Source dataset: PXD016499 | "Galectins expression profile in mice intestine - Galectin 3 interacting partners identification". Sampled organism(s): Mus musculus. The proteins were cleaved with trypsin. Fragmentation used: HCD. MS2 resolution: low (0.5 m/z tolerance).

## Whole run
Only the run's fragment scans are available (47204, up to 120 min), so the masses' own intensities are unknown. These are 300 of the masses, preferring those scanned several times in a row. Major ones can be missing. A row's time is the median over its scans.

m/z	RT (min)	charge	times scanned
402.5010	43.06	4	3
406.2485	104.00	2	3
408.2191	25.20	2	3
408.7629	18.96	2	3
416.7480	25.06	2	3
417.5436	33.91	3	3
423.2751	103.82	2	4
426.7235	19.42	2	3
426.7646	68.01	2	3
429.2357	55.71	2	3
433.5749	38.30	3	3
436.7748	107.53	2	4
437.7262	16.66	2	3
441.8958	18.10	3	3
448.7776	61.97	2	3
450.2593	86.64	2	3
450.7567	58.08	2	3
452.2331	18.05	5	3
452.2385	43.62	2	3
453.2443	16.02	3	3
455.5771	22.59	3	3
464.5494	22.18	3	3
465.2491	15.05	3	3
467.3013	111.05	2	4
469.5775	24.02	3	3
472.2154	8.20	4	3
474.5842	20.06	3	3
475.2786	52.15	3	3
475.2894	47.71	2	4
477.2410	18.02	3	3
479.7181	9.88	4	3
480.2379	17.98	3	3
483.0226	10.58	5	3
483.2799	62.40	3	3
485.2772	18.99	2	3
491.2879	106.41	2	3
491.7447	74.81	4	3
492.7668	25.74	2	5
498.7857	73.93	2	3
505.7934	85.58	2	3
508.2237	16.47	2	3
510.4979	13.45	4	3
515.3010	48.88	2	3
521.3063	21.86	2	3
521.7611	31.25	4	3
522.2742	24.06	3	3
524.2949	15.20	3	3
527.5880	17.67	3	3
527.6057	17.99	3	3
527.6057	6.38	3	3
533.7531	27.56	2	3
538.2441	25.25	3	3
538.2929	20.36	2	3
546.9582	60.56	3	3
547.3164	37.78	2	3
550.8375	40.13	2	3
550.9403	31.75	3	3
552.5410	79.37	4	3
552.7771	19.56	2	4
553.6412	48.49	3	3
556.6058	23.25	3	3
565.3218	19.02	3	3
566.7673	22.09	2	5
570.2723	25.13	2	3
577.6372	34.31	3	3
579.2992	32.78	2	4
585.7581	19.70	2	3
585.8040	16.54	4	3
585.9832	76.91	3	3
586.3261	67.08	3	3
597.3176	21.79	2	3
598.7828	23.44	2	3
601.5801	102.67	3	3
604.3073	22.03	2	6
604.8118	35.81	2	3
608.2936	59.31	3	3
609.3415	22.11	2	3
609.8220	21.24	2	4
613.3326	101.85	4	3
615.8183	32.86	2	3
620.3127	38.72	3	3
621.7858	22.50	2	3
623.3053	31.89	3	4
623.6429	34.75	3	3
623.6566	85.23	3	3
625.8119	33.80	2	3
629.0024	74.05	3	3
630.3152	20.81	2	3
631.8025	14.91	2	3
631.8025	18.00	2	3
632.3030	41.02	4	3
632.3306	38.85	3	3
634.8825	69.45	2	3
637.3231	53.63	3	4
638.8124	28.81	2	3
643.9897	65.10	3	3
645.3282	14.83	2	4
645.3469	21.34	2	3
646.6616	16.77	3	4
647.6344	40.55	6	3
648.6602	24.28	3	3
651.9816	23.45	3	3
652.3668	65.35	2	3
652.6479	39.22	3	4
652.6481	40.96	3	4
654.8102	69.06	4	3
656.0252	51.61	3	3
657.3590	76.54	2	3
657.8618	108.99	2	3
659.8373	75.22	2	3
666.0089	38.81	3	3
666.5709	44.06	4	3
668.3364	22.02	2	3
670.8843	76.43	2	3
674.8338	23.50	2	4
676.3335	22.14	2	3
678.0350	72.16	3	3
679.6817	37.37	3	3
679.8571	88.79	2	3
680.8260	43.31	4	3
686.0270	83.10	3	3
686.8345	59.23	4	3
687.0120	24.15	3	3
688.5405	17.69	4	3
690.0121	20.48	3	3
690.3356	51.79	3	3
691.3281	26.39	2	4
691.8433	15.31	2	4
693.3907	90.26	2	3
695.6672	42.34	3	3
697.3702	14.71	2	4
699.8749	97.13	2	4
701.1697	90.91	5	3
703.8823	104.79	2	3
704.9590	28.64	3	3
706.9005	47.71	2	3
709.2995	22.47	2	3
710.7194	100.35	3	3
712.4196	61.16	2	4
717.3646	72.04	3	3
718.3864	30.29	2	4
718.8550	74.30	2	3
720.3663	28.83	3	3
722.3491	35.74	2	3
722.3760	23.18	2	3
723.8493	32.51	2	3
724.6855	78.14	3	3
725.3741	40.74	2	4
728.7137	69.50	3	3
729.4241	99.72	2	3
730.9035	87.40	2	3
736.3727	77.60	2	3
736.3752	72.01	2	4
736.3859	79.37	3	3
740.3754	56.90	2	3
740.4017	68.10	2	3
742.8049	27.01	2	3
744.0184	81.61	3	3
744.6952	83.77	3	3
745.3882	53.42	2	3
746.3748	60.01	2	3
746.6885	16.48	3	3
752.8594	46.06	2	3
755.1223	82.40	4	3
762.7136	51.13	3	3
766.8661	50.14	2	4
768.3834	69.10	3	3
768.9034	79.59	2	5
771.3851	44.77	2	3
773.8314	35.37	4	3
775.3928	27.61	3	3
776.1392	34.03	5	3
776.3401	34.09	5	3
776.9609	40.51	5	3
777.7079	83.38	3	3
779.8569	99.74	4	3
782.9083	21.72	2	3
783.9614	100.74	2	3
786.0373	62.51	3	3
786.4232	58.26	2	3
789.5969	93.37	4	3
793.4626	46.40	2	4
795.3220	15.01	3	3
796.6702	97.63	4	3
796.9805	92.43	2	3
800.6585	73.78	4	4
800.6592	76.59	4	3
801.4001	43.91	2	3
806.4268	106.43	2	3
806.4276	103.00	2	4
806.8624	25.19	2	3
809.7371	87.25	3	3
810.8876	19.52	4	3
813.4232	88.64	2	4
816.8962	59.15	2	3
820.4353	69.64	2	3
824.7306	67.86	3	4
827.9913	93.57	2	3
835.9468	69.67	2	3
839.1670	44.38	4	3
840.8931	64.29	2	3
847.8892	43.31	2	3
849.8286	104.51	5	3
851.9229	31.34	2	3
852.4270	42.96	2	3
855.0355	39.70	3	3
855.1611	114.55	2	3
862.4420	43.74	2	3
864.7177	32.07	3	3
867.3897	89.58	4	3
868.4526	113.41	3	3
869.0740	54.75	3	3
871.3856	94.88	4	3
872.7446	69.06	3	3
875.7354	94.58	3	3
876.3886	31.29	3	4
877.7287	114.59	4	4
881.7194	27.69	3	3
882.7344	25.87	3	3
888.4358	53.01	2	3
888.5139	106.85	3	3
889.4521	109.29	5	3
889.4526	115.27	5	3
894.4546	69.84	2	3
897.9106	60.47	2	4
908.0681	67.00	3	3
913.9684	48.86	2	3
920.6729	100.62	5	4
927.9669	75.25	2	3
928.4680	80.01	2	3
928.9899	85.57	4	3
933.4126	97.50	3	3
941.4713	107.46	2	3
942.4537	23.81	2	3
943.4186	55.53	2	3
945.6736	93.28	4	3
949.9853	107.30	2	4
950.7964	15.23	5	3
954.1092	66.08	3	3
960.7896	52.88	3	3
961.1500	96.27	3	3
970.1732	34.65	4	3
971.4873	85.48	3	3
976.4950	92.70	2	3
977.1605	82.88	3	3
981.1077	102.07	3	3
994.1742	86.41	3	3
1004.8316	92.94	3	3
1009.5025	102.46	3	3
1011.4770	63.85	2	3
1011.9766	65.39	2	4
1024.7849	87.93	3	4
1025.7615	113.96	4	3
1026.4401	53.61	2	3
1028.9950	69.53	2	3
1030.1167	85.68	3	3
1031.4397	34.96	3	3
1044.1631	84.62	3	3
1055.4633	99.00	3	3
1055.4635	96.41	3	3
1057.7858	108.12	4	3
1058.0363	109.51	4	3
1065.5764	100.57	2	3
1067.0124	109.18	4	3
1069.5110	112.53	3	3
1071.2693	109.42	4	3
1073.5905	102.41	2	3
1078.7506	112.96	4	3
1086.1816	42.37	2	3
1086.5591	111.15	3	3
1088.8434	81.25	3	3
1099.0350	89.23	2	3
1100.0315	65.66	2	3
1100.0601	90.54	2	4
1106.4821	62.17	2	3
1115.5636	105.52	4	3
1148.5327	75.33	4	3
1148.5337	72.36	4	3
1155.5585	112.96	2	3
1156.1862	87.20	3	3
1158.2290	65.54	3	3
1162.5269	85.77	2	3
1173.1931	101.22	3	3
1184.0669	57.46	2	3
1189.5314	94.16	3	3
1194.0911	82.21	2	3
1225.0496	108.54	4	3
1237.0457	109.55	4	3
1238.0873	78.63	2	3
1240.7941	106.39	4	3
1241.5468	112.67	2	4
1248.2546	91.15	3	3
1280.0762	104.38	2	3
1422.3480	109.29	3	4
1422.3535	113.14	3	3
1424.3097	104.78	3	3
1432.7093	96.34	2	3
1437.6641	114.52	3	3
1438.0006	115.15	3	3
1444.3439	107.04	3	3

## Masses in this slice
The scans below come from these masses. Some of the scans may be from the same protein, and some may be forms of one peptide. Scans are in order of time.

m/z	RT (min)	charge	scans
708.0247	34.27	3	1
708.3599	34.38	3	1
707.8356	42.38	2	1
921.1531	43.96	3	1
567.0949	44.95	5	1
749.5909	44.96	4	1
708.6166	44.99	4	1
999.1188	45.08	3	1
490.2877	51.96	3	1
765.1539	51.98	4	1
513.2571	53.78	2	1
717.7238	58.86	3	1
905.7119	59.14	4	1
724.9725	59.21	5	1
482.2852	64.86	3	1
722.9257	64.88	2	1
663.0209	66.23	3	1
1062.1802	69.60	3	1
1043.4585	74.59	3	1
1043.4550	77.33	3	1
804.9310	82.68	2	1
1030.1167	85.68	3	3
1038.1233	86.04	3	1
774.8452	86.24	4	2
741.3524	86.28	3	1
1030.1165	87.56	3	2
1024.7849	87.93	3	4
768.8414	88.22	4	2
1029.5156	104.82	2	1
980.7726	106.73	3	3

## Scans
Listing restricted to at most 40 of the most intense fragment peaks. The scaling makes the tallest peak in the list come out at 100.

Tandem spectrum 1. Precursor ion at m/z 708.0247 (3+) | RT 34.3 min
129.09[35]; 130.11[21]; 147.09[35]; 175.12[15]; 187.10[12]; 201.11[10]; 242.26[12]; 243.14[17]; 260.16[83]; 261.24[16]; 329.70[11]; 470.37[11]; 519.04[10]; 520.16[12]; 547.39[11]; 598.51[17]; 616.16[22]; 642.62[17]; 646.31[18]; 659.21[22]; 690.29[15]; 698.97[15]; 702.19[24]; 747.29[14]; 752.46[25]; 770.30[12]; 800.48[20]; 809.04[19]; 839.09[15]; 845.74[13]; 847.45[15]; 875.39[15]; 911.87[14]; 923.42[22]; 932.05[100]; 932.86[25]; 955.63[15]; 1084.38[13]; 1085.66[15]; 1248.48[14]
Ranked matches: {"ADIERQNQEYKQLMDIK": 0.99}
Ion assignments:
147.09 y1
260.16 y2
747.29 y6
875.39 y7
520.16 y8(2+)
847.45 y13(2+)
911.87 y14(2+)
646.31 y15(3+)
187.10 b2
955.63 b8
1084.38 b9
752.46 b12(2+)
809.04 b13(2+)
932.05 b15(2+)
129.09 y1-H2O
242.26 y2-H2O
243.14 y2-NH3
923.42 b15-NH3(2+) or b15-H2O(2+)
702.19 p-H2O(3+)

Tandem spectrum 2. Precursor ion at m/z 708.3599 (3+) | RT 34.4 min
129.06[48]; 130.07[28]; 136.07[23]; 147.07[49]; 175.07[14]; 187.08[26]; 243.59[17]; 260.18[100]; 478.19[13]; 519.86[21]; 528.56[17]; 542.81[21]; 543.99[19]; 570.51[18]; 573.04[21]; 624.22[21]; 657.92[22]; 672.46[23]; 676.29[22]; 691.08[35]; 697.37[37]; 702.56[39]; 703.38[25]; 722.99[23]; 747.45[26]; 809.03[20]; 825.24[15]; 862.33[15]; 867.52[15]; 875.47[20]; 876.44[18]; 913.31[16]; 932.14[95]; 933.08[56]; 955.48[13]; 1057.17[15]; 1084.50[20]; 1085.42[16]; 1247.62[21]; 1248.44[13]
Ranked matches: {"ADIERQNQEYKQLMDIK at M+1": 0.99}
Ion assignments:
147.07 y1
260.18 y2
747.45 y6
875.47 y7
519.86 y8(2+)
187.08 b2
955.48 b8
478.19 b8(2+)
1084.50 b9
542.81 b9(2+)
1247.62 b10
624.22 b10(2+)
809.03 b13(2+)
932.14 b15(2+)
129.06 y1-H2O
136.07 immonium Y
1085.42 b9 M+1
1248.44 b10 M+1

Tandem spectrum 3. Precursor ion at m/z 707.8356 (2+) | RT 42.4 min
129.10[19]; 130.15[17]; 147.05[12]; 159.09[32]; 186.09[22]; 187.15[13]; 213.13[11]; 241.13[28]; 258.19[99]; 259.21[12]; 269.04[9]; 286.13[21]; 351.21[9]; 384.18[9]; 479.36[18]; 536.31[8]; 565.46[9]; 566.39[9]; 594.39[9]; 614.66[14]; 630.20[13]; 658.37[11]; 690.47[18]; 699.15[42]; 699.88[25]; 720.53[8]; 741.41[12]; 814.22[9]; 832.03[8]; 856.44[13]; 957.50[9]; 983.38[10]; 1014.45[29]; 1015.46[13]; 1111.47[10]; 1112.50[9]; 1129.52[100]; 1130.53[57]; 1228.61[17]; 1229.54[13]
Ranked matches: {"WVDGTDFDKGFK": 0.99}
Ion assignments:
147.05 y1
351.21 y3
594.39 y5
741.41 y6
856.44 y7
957.50 y8
1014.45 y9
1129.52 y10
565.46 y10(2+)
1228.61 y11
286.13 b2
129.10 y1-H2O
1111.47 y10-H2O
384.18 b3-NH3
258.19 a2
479.36 y4 or y8(2+)
699.15 p-H2O(2+)
1015.46 y9 M+1
1130.53 y10 M+1
1229.54 y11 M+1

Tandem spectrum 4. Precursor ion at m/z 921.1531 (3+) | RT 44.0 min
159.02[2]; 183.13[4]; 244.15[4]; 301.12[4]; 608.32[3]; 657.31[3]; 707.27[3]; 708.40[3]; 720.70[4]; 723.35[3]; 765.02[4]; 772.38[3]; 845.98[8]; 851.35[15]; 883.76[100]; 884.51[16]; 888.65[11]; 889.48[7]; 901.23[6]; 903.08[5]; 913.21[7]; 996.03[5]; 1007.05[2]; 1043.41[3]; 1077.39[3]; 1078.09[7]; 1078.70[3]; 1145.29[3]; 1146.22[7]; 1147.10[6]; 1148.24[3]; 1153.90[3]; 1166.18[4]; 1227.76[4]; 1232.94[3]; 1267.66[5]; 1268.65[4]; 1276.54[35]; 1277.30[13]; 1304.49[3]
Ranked matches: {"IPPYHYIHVLDQNSNVSRVEVGPK": 0.90}
Ion assignments:
244.15 y2
301.12 y3
707.27 y13(2+)
765.02 y14(2+)
996.03 y18(2+)
1146.22 y20(2+)
1227.76 y21(2+)
1276.54 y22(2+)
851.35 y22(3+)
883.76 y23(3+)
608.32 b5
183.13 a2

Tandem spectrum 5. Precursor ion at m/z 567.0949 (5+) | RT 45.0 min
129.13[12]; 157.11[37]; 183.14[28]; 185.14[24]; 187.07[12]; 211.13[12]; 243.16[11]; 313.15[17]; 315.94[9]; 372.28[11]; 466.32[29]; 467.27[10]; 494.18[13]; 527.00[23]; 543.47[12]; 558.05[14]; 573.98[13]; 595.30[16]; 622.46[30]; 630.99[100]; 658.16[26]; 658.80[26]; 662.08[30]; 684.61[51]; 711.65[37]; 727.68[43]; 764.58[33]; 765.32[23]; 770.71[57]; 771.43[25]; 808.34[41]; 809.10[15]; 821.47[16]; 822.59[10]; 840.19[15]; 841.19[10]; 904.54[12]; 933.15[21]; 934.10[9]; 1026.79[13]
Ranked matches: {"ALQPLEEGEGEEKVAHQAGDRWLIR": 0.99}
Ion assignments:
372.28 y5(2+)
558.05 y9(2+)
662.08 y11(2+)
711.65 y12(2+)
840.19 y14(2+)
904.54 y15(2+)
933.15 y16(2+)
622.46 y16(3+)
684.61 y18(3+)
727.68 y19(3+)
770.71 y20(3+)
808.34 y21(3+)
185.14 b2
313.15 b3
658.80 b19(3+)
821.47 b8-NH3
157.11 a2 or y1-H2O
822.59 b8-NH3 M+1

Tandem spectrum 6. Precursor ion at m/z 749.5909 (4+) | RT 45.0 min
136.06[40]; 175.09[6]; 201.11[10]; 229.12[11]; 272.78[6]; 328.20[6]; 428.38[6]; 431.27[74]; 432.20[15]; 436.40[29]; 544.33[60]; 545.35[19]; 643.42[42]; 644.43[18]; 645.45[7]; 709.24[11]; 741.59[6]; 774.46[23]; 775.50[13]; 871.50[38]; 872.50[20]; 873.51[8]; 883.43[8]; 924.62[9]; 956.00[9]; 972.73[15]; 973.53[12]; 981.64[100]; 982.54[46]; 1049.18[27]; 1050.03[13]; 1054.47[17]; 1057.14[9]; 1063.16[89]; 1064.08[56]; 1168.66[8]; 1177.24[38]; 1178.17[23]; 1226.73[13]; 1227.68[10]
Ranked matches: {"MGDTHQNVSDNEERFSNYPMVLGAQR": 0.90}
Ion assignments:
175.09 y1
431.27 y4
544.33 y5
272.78 y5(2+)
643.42 y6
774.46 y7
871.50 y8
436.40 y8(2+)
956.00 y16(2+)
1057.14 y18(2+)
883.43 b8
924.62 b16(2+)
981.64 b17(2+)
1063.16 b18(2+)
709.24 b18(3+)
741.59 b19(3+)
1177.24 b20(2+)
1226.73 b21(2+)
972.73 b17-H2O(2+) or b17-NH3(2+)
136.06 immonium Y
432.20 y4 M+1
545.35 y5 M+1
644.43 y6 M+1
775.50 y7 M+1
872.50 y8 M+1

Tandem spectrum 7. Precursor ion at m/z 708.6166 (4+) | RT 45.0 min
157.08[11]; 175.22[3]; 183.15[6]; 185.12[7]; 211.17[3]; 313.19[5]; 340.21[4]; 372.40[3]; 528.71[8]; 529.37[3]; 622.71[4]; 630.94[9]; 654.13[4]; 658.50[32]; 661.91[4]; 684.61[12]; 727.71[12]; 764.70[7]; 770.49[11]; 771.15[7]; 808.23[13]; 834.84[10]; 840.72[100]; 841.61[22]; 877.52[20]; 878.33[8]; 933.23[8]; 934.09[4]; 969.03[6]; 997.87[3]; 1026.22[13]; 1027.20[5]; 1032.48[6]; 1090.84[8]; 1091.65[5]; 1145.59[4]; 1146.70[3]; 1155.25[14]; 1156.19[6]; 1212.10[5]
Same neutral mass as scan 5, in a different charge state and at about the same time. Recurring here: scan 5's b19(3+), y5(2+), y11(2+), y16(2+), y18(3+), y19(3+), y20(3+) and y21(3+).
Ranked matches: {"ALQPLEEGEGEEKVAHQAGDRWLIR": 0.99}
Ion assignments:
175.22 y1
372.40 y5(2+)
661.91 y11(2+)
933.23 y16(2+)
997.87 y17(2+)
1026.22 y18(2+)
684.61 y18(3+)
1090.84 y19(2+)
727.71 y19(3+)
1155.25 y20(2+)
770.49 y20(3+)
808.23 y21(3+)
185.12 b2
313.19 b3
658.50 b19(3+)
157.08 a2 or y1-H2O
834.84 y22-H2O(3+) or y22-NH3(3+)
877.52 y23-H2O(3+) or y23-NH3(3+)

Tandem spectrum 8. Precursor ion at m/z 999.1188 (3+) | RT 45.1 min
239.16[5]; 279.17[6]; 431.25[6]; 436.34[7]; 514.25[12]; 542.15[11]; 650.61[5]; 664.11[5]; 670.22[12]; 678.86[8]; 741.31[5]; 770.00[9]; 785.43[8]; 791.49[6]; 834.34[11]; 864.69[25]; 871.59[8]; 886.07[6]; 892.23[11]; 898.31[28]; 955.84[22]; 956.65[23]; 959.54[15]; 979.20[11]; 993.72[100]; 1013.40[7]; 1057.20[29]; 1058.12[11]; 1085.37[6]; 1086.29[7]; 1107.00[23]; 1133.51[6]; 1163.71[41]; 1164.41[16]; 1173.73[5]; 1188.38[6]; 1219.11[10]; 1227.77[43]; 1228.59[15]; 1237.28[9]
Same neutral mass as scan 6, at another charge and at about the same time. Recurring here: scan 6's b19(3+), y4, y8, y8(2+) and y18(2+).
Ranked matches: {"MGDTHQNVSDNEERFSNYPMVLGAQR": 0.90}
Ion assignments:
431.25 y4
871.59 y8
436.34 y8(2+)
770.00 y13(2+)
834.34 y14(2+)
1013.40 y17(2+)
1057.20 y18(2+)
1107.00 y19(2+)
1163.71 y20(2+)
1227.77 y21(2+)
864.69 y22(3+)
542.15 b5
670.22 b6
1085.37 b10
741.31 b19(3+)
955.84 y16(2+) or y25(3+)

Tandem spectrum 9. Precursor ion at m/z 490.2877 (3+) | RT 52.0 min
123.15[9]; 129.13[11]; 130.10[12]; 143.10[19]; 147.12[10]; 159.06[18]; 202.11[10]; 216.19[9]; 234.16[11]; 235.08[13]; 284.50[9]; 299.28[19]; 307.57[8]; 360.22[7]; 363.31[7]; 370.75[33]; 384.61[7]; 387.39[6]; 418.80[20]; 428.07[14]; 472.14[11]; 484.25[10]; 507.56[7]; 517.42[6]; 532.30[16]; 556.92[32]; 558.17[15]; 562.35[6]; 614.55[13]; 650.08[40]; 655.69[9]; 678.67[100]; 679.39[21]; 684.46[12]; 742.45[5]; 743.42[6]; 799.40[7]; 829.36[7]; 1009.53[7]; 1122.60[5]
Ranked matches: {"KKDKPEEIVPASK": 0.30, "LGLDKAILQDINR": 0.20, "something else": 0.50}
The evidence is split between these peptides.
Ion assignments, taking the likeliest candidate:
147.12 y1
234.16 y2
202.11 y4(2+)
614.55 y6
307.57 y6(2+)
743.42 y7
130.10 y1-NH3
216.19 y2-H2O
363.31 y7-H2O(2+)
129.13 y1-H2O or b2(2+)
299.28 b5(2+) or y6-NH3(2+)
428.07 b7(2+) or y8-H2O(2+)

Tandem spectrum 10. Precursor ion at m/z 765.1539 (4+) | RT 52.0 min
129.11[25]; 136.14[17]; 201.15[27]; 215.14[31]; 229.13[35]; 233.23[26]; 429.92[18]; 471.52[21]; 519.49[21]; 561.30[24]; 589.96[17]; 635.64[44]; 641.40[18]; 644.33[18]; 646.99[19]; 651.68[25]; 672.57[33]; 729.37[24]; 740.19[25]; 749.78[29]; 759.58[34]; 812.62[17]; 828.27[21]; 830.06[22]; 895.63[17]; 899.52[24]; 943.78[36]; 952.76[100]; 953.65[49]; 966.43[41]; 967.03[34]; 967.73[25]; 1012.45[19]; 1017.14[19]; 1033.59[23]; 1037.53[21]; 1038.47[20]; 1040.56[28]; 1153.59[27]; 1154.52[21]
Ranked matches: {"VEVVEERQAIPLDQNEGIYVQDVKTGK at M+1": 0.90}
Ion assignments:
1037.53 y9
519.49 y9(2+)
952.76 y17(2+)
635.64 y17(3+)
943.78 y25(3+)
229.13 b2
1040.56 b9
1153.59 b10
740.19 b13(2+)
129.11 y1-H2O
201.15 a2
1012.45 a9
136.14 immonium Y
1154.52 b10 M+1

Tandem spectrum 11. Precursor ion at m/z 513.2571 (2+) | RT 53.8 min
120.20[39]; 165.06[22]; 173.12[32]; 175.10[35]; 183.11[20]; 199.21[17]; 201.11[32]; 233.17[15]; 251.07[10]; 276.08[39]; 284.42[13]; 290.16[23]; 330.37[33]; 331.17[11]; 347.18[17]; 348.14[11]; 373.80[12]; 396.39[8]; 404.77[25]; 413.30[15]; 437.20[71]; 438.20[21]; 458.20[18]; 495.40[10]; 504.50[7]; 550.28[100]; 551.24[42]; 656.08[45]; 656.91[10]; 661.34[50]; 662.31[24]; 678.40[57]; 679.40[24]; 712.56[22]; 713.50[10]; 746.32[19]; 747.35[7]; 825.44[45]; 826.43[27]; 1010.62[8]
Ranked matches: {"EAFQLFDR": 0.99}
Ion assignments:
175.10 y1
290.16 y2
437.20 y3
550.28 y4
276.08 y4(2+)
678.40 y5
825.44 y6
413.30 y6(2+)
201.11 b2
348.14 b3
661.34 y5-NH3
183.11 b2-H2O
458.20 b4-H2O
173.12 a2
504.50 p-H2O(2+)
120.20 immonium F
438.20 y3 M+1
551.24 y4 M+1
662.31 y5-NH3 M+1
679.40 y5 M+1
826.43 y6 M+1

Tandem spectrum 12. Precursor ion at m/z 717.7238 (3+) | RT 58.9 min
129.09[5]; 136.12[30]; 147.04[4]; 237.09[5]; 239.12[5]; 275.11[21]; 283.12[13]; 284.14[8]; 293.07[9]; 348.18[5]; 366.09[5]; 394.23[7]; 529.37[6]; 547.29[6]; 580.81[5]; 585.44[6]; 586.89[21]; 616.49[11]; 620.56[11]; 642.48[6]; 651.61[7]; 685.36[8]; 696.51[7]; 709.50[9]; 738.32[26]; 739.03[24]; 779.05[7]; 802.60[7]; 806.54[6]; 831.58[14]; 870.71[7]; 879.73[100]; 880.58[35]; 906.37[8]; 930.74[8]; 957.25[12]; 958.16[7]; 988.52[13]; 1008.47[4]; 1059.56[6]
Ranked matches: {"(+42.01)-SYTPGQPVTAVVQRVEIHK": 0.90}
Ion assignments:
147.04 y1
1008.47 y8
738.32 y13(2+)
802.60 y14(2+)
879.73 y16(2+)
586.89 y16(3+)
620.56 y17(3+)
293.07 b2
394.23 b3
129.09 y1-H2O
275.11 b2-H2O
366.09 a3
136.12 immonium Y

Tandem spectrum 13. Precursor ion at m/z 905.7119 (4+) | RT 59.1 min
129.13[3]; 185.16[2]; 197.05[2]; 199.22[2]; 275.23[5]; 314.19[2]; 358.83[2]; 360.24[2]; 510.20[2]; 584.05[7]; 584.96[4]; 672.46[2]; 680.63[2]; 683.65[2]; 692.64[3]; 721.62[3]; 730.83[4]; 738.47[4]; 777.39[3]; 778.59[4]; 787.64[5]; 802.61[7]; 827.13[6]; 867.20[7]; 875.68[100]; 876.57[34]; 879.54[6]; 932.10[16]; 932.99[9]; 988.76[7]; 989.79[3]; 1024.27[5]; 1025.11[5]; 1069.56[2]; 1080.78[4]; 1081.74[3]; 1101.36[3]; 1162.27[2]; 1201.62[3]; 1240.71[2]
Ranked matches: {"ATKSPEEGAETPVYLALLPPDAEGPHGQFVQDKK": 0.90}
Ion assignments:
275.23 y2
1240.71 y11
827.13 y15(2+)
875.68 y16(2+)
932.10 y17(2+)
988.76 y18(2+)
1080.78 y20(2+)
1162.27 y21(2+)
730.83 b14(2+)
787.64 b15(2+)
879.54 b17(2+)
129.13 y1-H2O
360.24 a4

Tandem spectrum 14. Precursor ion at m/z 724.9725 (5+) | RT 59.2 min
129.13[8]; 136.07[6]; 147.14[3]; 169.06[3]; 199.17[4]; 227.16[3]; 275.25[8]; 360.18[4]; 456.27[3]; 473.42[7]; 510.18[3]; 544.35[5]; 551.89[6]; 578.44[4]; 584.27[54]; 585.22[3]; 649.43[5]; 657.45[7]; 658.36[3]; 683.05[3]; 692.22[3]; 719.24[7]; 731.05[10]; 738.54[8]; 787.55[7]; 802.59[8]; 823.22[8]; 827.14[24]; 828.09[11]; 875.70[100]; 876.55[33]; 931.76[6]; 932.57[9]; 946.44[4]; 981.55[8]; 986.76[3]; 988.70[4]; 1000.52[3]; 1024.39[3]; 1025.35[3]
Ranked matches: {"ATKSPEEGAETPVYLALLPPDAEGPHGQFVQDKK at M+1": 0.90}
Ion assignments:
147.14 y1
275.25 y2
827.14 y15(2+)
875.70 y16(2+)
988.70 y18(2+)
1000.52 b10
649.43 b13(2+)
731.05 b14(2+)
787.55 b15(2+)
823.22 b16(2+)
129.13 y1-H2O
136.07 immonium Y

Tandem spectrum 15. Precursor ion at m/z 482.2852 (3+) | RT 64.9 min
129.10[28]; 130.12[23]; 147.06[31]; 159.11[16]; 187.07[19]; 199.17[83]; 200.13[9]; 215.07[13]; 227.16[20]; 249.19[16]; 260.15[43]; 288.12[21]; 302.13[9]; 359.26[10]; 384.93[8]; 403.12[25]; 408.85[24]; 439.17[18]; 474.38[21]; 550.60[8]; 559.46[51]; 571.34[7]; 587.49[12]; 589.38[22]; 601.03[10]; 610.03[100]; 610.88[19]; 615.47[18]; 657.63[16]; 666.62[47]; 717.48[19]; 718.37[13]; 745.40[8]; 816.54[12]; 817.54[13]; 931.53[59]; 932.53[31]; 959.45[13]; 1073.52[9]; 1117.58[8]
Ranked matches: {"LLTWDVKDTLIK": 0.99}
Ion assignments:
147.06 y1
260.15 y2
187.07 y3(2+)
474.38 y4
589.38 y5
717.48 y6
359.26 y6(2+)
816.54 y7
408.85 y7(2+)
931.53 y8
1117.58 y9
559.46 y9(2+)
610.03 y10(2+)
666.62 y11(2+)
227.16 b2
129.10 y1-H2O
571.34 y5-H2O
601.03 y10-H2O(2+)
199.17 a2
159.11 immonium W
932.53 y8 M+1

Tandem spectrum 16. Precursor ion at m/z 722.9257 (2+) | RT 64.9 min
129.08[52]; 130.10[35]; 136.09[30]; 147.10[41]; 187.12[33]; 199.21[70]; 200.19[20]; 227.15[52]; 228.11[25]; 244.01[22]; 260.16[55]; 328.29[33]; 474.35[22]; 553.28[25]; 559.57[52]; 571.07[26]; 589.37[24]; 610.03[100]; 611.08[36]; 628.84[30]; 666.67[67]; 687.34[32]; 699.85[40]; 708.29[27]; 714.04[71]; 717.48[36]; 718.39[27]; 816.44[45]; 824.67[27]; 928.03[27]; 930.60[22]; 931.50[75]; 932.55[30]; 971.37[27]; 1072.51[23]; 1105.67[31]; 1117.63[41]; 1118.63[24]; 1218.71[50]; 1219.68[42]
Same neutral mass as scan 15, at another charge and at about the same time. The peaks in common include that scan's y5, y6, y7, y8, y9, y9(2+), y10(2+) and y11(2+).
Ranked matches: {"LLTWDVKDTLIK": 0.99}
Ion assignments:
147.10 y1
260.16 y2
474.35 y4
589.37 y5
717.48 y6
816.44 y7
931.50 y8
1117.63 y9
559.57 y9(2+)
1218.71 y10
610.03 y10(2+)
666.67 y11(2+)
227.15 b2
328.29 b3
971.37 b8
1072.51 b9
129.08 y1-H2O
199.21 a2
714.04 p-H2O(2+)
932.55 y8 M+1
1118.63 y9 M+1
1219.68 y10 M+1

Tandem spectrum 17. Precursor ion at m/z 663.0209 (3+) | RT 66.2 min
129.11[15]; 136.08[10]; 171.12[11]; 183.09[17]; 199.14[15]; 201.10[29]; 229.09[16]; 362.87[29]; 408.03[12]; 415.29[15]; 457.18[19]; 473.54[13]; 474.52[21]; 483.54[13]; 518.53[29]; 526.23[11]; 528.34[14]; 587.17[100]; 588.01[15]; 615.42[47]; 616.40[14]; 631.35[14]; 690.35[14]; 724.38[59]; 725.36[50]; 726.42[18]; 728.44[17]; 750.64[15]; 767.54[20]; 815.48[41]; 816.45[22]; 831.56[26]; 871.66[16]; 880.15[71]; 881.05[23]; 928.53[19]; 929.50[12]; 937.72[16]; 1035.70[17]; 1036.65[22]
Ranked matches: {"LDPEEQFTVLSLSAGRPK": 0.99}
Ion assignments:
457.18 y4
528.34 y5
615.42 y6
728.44 y7
815.48 y8
928.53 y9
831.56 y15(2+)
880.15 y16(2+)
937.72 y17(2+)
229.09 b2
129.11 y1-H2O
201.10 a2
587.17 y16(3+) or b10(2+)
616.40 y6 M+1
816.45 y8 M+1
929.50 y9 M+1

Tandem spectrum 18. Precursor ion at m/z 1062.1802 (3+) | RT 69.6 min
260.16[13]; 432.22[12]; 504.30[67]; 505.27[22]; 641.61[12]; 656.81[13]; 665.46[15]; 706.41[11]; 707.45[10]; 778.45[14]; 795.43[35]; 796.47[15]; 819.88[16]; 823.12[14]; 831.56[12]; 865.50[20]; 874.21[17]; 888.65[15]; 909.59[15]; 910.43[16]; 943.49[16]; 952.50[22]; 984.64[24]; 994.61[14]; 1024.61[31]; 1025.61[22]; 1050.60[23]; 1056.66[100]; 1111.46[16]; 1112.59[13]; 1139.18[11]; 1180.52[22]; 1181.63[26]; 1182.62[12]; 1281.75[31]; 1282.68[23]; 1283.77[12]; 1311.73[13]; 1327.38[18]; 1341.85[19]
Ranked matches: no reliable match

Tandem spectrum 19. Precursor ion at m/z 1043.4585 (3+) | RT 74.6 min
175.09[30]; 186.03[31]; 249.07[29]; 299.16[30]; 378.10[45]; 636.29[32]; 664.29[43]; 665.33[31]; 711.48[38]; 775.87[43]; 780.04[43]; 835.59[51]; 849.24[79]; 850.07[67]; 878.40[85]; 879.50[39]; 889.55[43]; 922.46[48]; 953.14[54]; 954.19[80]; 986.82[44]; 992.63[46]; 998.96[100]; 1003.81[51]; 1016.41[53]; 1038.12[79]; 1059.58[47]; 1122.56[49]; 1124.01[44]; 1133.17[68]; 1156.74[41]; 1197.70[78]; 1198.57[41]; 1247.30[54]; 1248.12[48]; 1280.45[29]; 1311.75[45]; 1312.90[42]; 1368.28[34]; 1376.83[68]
Ranked matches: {"M[+15.9949]TEEEVEM[+15.9949]LVAGHEDSNGCINYEELVR": 0.90}
Ion assignments:
175.09 y1
922.46 y7
889.55 y15(2+)
1059.58 y19(2+)
1133.17 y20(2+)
1197.70 y21(2+)
1247.30 y22(2+)
1311.75 y23(2+)
249.07 b2
378.10 b3
636.29 b5

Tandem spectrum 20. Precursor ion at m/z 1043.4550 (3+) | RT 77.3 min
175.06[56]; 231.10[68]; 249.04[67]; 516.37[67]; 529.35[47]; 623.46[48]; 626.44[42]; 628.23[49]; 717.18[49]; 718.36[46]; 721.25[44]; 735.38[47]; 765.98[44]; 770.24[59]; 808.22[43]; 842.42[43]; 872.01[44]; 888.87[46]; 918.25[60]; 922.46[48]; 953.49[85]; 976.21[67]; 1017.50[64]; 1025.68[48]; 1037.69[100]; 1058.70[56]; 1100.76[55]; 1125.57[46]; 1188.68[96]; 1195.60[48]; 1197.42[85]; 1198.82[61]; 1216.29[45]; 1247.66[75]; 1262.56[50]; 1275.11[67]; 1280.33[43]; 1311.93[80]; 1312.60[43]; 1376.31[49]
Same precursor as scan 19, but 3 min later. Recurring here: scan 19's b2, y1, y7, y21(2+) and y23(2+).
Ranked matches: {"M[+15.9949]TEEEVEM[+15.9949]LVAGHEDSNGCINYEELVR": 0.90}
Ion assignments:
175.06 y1
516.37 y4
808.22 y6
922.46 y7
1195.60 y10
918.25 y16(2+)
953.49 y17(2+)
1197.42 y21(2+)
1311.93 y23(2+)
1376.31 y24(2+)
249.04 b2
735.38 b6
231.10 b2-H2O
1037.69 p-H2O(3+)

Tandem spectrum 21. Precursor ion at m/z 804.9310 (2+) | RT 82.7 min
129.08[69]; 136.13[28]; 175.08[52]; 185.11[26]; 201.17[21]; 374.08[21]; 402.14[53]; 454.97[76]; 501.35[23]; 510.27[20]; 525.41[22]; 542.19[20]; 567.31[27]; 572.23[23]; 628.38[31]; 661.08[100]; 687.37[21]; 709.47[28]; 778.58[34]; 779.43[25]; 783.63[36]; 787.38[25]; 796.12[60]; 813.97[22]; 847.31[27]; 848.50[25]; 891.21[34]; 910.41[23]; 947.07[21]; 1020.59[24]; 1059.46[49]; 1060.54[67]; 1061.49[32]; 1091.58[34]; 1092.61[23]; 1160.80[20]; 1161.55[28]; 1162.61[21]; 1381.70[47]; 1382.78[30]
Ranked matches: no reliable match

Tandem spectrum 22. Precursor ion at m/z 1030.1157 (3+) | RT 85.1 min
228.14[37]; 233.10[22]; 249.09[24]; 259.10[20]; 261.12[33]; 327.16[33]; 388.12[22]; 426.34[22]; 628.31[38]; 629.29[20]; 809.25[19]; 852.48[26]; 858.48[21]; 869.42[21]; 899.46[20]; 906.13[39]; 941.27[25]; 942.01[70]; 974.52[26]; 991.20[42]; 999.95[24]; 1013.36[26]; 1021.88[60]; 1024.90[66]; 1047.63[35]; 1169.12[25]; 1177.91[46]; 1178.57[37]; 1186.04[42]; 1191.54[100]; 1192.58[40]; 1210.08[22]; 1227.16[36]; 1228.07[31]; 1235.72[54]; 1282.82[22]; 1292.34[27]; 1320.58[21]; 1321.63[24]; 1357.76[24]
Ranked matches: {"M[+15.9949]TEEEVEMLVAGHEDSNGCINYEAFVR": 0.60, "MTEEEVEM[+15.9949]LVAGHEDSNGCINYEAFVR": 0.30}
The peaks do not settle the modification site.
Ion assignments, taking the likeliest candidate:
809.25 y14(2+)
906.13 y16(2+)
941.27 y17(2+)
628.31 y17(3+)
991.20 y18(2+)
1047.63 y19(2+)
1177.91 y21(2+)
1227.16 y22(2+)
249.09 b2
1282.82 y23-H2O(2+)

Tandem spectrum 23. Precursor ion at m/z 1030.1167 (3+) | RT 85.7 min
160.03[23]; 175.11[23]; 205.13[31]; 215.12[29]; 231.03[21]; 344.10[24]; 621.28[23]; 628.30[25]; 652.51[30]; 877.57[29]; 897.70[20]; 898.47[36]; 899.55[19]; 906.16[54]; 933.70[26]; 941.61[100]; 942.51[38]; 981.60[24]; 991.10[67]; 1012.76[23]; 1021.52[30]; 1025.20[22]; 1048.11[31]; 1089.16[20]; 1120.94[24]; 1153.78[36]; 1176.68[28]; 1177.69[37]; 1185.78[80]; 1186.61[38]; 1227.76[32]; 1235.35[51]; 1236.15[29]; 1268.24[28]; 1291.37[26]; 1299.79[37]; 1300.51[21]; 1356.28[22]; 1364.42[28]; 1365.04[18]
Ranked matches: {"MTEEEVEM[+15.9949]LVAGHEDSNGCINYEAFVR": 0.90}
Ion assignments:
175.11 y1
621.28 y5
898.47 y7
877.57 y15(2+)
906.16 y16(2+)
941.61 y17(2+)
628.30 y17(3+)
991.10 y18(2+)
1120.94 y20(2+)
1185.78 y21(2+)
1235.35 y22(2+)
1299.79 y23(2+)
1364.42 y24(2+)
1176.68 y21-H2O(2+)
215.12 b2-H2O
344.10 b3-H2O
205.13 a2
899.55 y7 M+1

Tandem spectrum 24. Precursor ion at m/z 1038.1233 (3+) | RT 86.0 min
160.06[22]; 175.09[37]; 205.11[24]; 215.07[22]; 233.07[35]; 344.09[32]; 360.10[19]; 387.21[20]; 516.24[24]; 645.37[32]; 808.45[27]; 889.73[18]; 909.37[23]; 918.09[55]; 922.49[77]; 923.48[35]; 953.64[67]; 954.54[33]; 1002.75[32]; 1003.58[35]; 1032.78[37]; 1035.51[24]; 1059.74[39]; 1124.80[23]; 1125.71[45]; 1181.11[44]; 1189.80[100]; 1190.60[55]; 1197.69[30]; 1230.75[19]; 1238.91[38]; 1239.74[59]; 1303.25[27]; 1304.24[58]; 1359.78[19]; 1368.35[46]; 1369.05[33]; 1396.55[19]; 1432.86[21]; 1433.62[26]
Compared with scan 20, the neutral mass is about 16.00 Da lighter. The peaks in common include that scan's y1, y4, y6, y7, y16(2+), y17(2+) and y21(2+). Moved by the same mass: scan 20's b2 to 233.07.
Ranked matches: {"MTEEEVEM[+15.9949]LVAGHEDSNGCINYEELVR": 0.75, "M[+15.9949]TEEEVEMLVAGHEDSNGCINYEELVR": 0.15}
The peaks do not settle the modification site.
Ion assignments, taking the likeliest candidate:
175.09 y1
387.21 y3
516.24 y4
645.37 y5
808.45 y6
922.49 y7
1035.51 y8
1396.55 y12
889.73 y15(2+)
918.09 y16(2+)
953.64 y17(2+)
1002.75 y18(2+)
1059.74 y19(2+)
1197.69 y21(2+)
233.07 b2
360.10 b6(2+)
215.07 b2-H2O
205.11 a2
909.37 y16-NH3(2+) or y16-H2O(2+)
923.48 y7 M+1

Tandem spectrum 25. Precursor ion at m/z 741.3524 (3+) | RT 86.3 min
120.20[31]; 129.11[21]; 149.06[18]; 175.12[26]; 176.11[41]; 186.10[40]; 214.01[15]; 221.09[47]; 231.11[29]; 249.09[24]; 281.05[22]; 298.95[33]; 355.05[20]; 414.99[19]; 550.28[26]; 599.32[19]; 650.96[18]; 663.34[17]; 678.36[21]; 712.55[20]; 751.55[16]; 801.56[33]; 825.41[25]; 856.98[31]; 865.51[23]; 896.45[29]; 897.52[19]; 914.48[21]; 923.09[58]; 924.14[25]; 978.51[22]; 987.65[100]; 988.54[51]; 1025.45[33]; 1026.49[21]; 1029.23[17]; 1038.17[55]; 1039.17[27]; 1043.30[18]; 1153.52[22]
Compared with scan 11, this peptide measures about 1196.54 Da heavier. The peaks in common include that scan's y1, y4, y5 and y6.
Ranked matches: {"FTEDQTAEFKEAFQLFDR": 0.99}
Ion assignments:
175.12 y1
550.28 y4
678.36 y5
825.41 y6
896.45 y7
1025.45 y8
1153.52 y9
650.96 y10(2+)
801.56 y13(2+)
865.51 y14(2+)
923.09 y15(2+)
987.65 y16(2+)
1038.17 y17(2+)
249.09 b2
599.32 b10(2+)
978.51 y16-H2O(2+)
231.11 b2-H2O
221.09 a2
120.20 immonium F
897.52 y7 M+1
1026.49 y8 M+1

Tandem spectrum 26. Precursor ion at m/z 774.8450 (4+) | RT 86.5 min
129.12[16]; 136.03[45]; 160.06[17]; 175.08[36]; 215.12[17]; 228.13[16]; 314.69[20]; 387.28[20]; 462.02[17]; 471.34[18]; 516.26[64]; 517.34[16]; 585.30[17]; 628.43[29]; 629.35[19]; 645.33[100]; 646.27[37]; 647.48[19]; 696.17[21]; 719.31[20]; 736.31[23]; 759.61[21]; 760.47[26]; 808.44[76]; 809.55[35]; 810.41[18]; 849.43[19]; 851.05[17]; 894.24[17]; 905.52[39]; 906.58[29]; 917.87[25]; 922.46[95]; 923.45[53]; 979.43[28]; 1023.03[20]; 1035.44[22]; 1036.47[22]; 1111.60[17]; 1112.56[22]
Against scan 20, this peptide measures about 31.99 Da lighter. Shared peaks include scan 20's y1, y4, y6, y7 and y16(2+).
Ranked matches: {"MTEEEVEMLVAGHEDSNGCINYEELVR": 0.90}
Ion assignments:
175.08 y1
387.28 y3
516.26 y4
645.33 y5
808.44 y6
922.46 y7
462.02 y7(2+)
1035.44 y8
917.87 y16(2+)
719.31 b6
979.43 b8
851.05 b15(2+)
894.24 b16(2+)
215.12 b2-H2O
136.03 immonium Y
517.34 y4 M+1
646.27 y5 M+1
809.55 y6 M+1
923.45 y7 M+1

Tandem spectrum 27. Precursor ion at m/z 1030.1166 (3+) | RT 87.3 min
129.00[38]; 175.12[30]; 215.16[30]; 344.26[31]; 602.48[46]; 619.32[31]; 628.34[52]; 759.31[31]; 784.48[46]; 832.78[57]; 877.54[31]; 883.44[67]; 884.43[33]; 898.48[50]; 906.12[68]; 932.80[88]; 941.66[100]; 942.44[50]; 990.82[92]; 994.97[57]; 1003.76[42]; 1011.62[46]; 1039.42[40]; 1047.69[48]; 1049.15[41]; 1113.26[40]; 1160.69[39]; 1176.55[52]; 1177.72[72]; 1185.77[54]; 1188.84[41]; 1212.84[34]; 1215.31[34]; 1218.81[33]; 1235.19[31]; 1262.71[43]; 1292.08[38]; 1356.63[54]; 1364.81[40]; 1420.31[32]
The same precursor as scan 23, but 2 min later. Shared peaks include that scan's y1, y7, y15(2+), y16(2+), y17(2+), y17(3+), y18(2+) and y21(2+).
Ranked matches: {"MTEEEVEM[+15.9949]LVAGHEDSNGCINYEAFVR": 0.85, "something else": 0.15}
Ion assignments:
175.12 y1
784.48 y6
898.48 y7
1011.62 y8
877.54 y15(2+)
906.12 y16(2+)
941.66 y17(2+)
628.34 y17(3+)
990.82 y18(2+)
1047.69 y19(2+)
1185.77 y21(2+)
1039.42 b19(2+)
215.16 b2-H2O

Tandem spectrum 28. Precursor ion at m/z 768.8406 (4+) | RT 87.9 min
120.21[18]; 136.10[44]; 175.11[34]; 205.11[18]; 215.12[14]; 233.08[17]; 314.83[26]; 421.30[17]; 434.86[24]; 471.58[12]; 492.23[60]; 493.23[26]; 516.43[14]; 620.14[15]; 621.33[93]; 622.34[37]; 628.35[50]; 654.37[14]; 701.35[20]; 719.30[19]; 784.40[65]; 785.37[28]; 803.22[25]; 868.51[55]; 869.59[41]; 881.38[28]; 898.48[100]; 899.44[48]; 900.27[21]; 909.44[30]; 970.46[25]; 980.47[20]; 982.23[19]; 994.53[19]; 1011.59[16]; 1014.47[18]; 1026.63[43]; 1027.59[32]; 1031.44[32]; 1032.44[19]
Relative to scan 27, this peptide measures about 15.99 Da lighter. Recurring here: that scan's y1, y6, y7, y8 and y17(3+). Moved by the same mass, divided by the ion's charge: scan 27's b19(2+) to 1031.44.
Ranked matches: {"MTEEEVEMLVAGHEDSNGCINYEAFVR": 0.90}
Ion assignments:
175.11 y1
421.30 y3
492.23 y4
621.33 y5
784.40 y6
898.48 y7
1011.59 y8
628.35 y17(3+)
233.08 b2
620.14 b5
719.30 b6
1031.44 b19(2+)
881.38 y7-NH3
994.53 y8-NH3
868.51 y15-H2O(2+)
215.12 b2-H2O
701.35 b6-H2O
205.11 a2
120.21 immonium F
136.10 immonium Y
493.23 y4 M+1
622.34 y5 M+1
785.37 y6 M+1
899.44 y7 M+1

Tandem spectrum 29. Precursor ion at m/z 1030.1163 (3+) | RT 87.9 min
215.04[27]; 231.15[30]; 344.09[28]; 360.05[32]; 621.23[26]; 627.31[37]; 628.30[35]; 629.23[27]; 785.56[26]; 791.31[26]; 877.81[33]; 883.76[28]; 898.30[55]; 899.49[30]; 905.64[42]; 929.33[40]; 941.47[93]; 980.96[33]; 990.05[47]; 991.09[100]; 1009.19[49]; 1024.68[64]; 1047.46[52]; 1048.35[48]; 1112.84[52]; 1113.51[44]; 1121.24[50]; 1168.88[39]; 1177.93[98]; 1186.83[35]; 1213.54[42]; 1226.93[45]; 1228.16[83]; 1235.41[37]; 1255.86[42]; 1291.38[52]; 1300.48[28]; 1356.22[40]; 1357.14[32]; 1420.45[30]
The same precursor as scan 27. A modification may sit on another residue here, which would move the fragments between the two sites. The peaks in common include that scan's y7, y15(2+), y17(2+), y18(2+) and y19(2+).
Ranked matches: {"M[+15.9949]TEEEVEMLVAGHEDSNGCINYEAFVR": 0.60, "MTEEEVEM[+15.9949]LVAGHEDSNGCINYEAFVR": 0.30}
The peaks do not settle the modification site.
Ion assignments, taking the likeliest candidate:
621.23 y5
898.30 y7
877.81 y15(2+)
941.47 y17(2+)
991.09 y18(2+)
1047.46 y19(2+)
1112.84 y20(2+)
1177.93 y21(2+)
785.56 y21(3+)
1226.93 y22(2+)
1291.38 y23(2+)
1356.22 y24(2+)
1420.45 y25(2+)
899.49 y7 M+1

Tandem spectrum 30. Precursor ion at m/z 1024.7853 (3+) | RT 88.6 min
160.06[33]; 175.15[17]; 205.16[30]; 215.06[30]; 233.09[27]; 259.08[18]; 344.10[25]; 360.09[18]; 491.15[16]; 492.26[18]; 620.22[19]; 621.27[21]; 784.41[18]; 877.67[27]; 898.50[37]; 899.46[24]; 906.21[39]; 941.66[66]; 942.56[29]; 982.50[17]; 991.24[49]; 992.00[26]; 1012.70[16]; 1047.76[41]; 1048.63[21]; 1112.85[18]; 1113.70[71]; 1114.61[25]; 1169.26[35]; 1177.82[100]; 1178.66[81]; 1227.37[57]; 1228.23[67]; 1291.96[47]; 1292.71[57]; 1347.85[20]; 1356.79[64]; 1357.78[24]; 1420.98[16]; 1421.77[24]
Same neutral mass as scan 28, in a different charge state. Recurring here: scan 28's b2, b5, y1, y4, y5, y6 and y7.
Ranked matches: {"MTEEEVEMLVAGHEDSNGCINYEAFVR": 0.90}
Ion assignments:
175.15 y1
492.26 y4
621.27 y5
784.41 y6
898.50 y7
877.67 y15(2+)
906.21 y16(2+)
941.66 y17(2+)
991.24 y18(2+)
1047.76 y19(2+)
1112.85 y20(2+)
1177.82 y21(2+)
1227.37 y22(2+)
1291.96 y23(2+)
1420.98 y25(2+)
233.09 b2
491.15 b4
620.22 b5
215.06 b2-H2O
344.10 b3-H2O
205.16 a2
899.46 y7 M+1

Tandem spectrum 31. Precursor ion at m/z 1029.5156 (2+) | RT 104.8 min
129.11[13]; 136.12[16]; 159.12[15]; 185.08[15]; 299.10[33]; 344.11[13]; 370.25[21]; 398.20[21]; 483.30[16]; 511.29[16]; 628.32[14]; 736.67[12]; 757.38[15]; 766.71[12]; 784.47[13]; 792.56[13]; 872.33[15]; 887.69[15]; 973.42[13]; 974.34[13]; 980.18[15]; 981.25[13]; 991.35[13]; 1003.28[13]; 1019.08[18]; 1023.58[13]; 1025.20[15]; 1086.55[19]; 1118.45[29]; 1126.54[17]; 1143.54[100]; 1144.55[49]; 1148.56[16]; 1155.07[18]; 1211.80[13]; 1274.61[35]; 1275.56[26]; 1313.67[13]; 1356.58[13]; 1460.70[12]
Ranked matches: {"LANVLSWMGLTDQNGPWR": 0.99}
Ion assignments:
757.38 y6
872.33 y7
973.42 y8
1086.55 y9
1143.54 y10
1274.61 y11
1460.70 y12
185.08 b2
299.10 b3
398.20 b4
511.29 b5
784.47 b7
344.11 y2-NH3
1126.54 y10-NH3
370.25 a4
483.30 a5
159.12 immonium W
1144.55 y10 M+1
1275.56 y11 M+1

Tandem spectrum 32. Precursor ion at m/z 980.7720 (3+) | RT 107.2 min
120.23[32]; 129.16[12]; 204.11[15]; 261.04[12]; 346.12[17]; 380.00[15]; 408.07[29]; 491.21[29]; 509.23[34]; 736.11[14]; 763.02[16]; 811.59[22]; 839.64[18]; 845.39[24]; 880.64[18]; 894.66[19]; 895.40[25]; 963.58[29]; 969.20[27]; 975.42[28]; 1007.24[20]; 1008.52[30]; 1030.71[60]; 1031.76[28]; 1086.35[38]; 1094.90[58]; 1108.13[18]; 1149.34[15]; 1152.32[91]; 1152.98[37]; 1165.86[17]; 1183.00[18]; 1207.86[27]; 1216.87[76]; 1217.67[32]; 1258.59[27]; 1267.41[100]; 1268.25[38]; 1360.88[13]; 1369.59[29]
Ranked matches: {"[+42.0106]-CDFTEDQTAEFKEAFQLFDRTGDGK": 0.90}
Ion assignments:
204.11 y2
895.40 y8
1008.52 y9
1030.71 y18(2+)
1094.90 y19(2+)
1152.32 y20(2+)
1216.87 y21(2+)
811.59 y21(3+)
1267.41 y22(2+)
845.39 y22(3+)
261.04 b2
408.07 b3
509.23 b4
129.16 y1-H2O
491.21 b4-H2O
380.00 a3
120.23 immonium F

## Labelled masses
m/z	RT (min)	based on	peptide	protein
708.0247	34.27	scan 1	ADIERQNQEYKQLMDIK	Krt19 (or a close relative)
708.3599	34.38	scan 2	ADIERQNQEYKQLMDIK at M+1	Krt19 (or a close relative)
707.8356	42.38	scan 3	WVDGTDFDKGFK	Mgl2
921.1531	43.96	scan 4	IPPYHYIHVLDQNSNVSRVEVGPK	Mvp
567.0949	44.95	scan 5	ALQPLEEGEGEEKVAHQAGDRWLIR	Mvp
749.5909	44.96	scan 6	MGDTHQNVSDNEERFSNYPMVLGAQR	a variant or close relative of Trim21
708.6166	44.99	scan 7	ALQPLEEGEGEEKVAHQAGDRWLIR	Mvp
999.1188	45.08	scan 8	MGDTHQNVSDNEERFSNYPMVLGAQR	a variant or close relative of Trim21
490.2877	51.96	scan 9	KKDKPEEIVPASK (only a guess)	-
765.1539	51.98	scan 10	VEVVEERQAIPLDQNEGIYVQDVKTGK at M+1	Mvp
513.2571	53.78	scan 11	EAFQLFDR	Myl6
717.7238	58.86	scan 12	(+42.01)-SYTPGQPVTAVVQRVEIHK	Tax1bp3
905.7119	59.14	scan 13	ATKSPEEGAETPVYLALLPPDAEGPHGQFVQDKK	Cbr1
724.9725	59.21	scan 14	ATKSPEEGAETPVYLALLPPDAEGPHGQFVQDKK at M+1	Cbr1
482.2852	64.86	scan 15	LLTWDVKDTLIK	Hdhd3
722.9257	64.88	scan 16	LLTWDVKDTLIK	Hdhd3
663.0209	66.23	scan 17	LDPEEQFTVLSLSAGRPK	Mvp
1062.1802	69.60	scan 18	no label	-
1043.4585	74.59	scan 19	M[+15.9949]TEEEVEM[+15.9949]LVAGHEDSNGCINYEELVR	a variant or close relative of Myl6
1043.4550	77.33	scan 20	M[+15.9949]TEEEVEM[+15.9949]LVAGHEDSNGCINYEELVR	a variant or close relative of Myl6
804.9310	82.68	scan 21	no label	-
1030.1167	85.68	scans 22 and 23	MTEEEVEM[+15.9949]LVAGHEDSNGCINYEAFVR	Myl6
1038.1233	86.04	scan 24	MTEEEVEM[+15.9949]LVAGHEDSNGCINYEELVR (site uncertain)	a variant or close relative of Myl6
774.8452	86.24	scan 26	MTEEEVEMLVAGHEDSNGCINYEELVR	a variant or close relative of Myl6
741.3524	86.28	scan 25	FTEDQTAEFKEAFQLFDR	Myl6
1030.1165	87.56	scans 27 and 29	MTEEEVEM[+15.9949]LVAGHEDSNGCINYEAFVR	Myl6
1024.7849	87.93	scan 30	MTEEEVEMLVAGHEDSNGCINYEAFVR	Myl6
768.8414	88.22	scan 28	MTEEEVEMLVAGHEDSNGCINYEAFVR	Myl6
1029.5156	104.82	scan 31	LANVLSWMGLTDQNGPWR	Mgl2
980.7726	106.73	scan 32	[+42.0106]-CDFTEDQTAEFKEAFQLFDRTGDGK	Myl6

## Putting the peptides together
- Scans 3 and 31: 2 peptides of Macrophage galactose N-acetyl-galactosamine specific lectin 2 (Mgl2, A9XX86). These scans cover residues 241-270 of its 381 residues.
- Scans 4, 5, 7, 10 and 17: 4 peptides of Major vault protein (Mvp, Q9EQK5). These scans cover residues 10-33, 336-360, 371-397 and 489-506 of its 861 residues.
- Scans 11, 19, 20, 22, 23, 24, 25, 26, 27, 28, 29, 30 and 32: 5 peptides of Myosin light polypeptide 6 (Myl6, Q60605) or of its close relatives.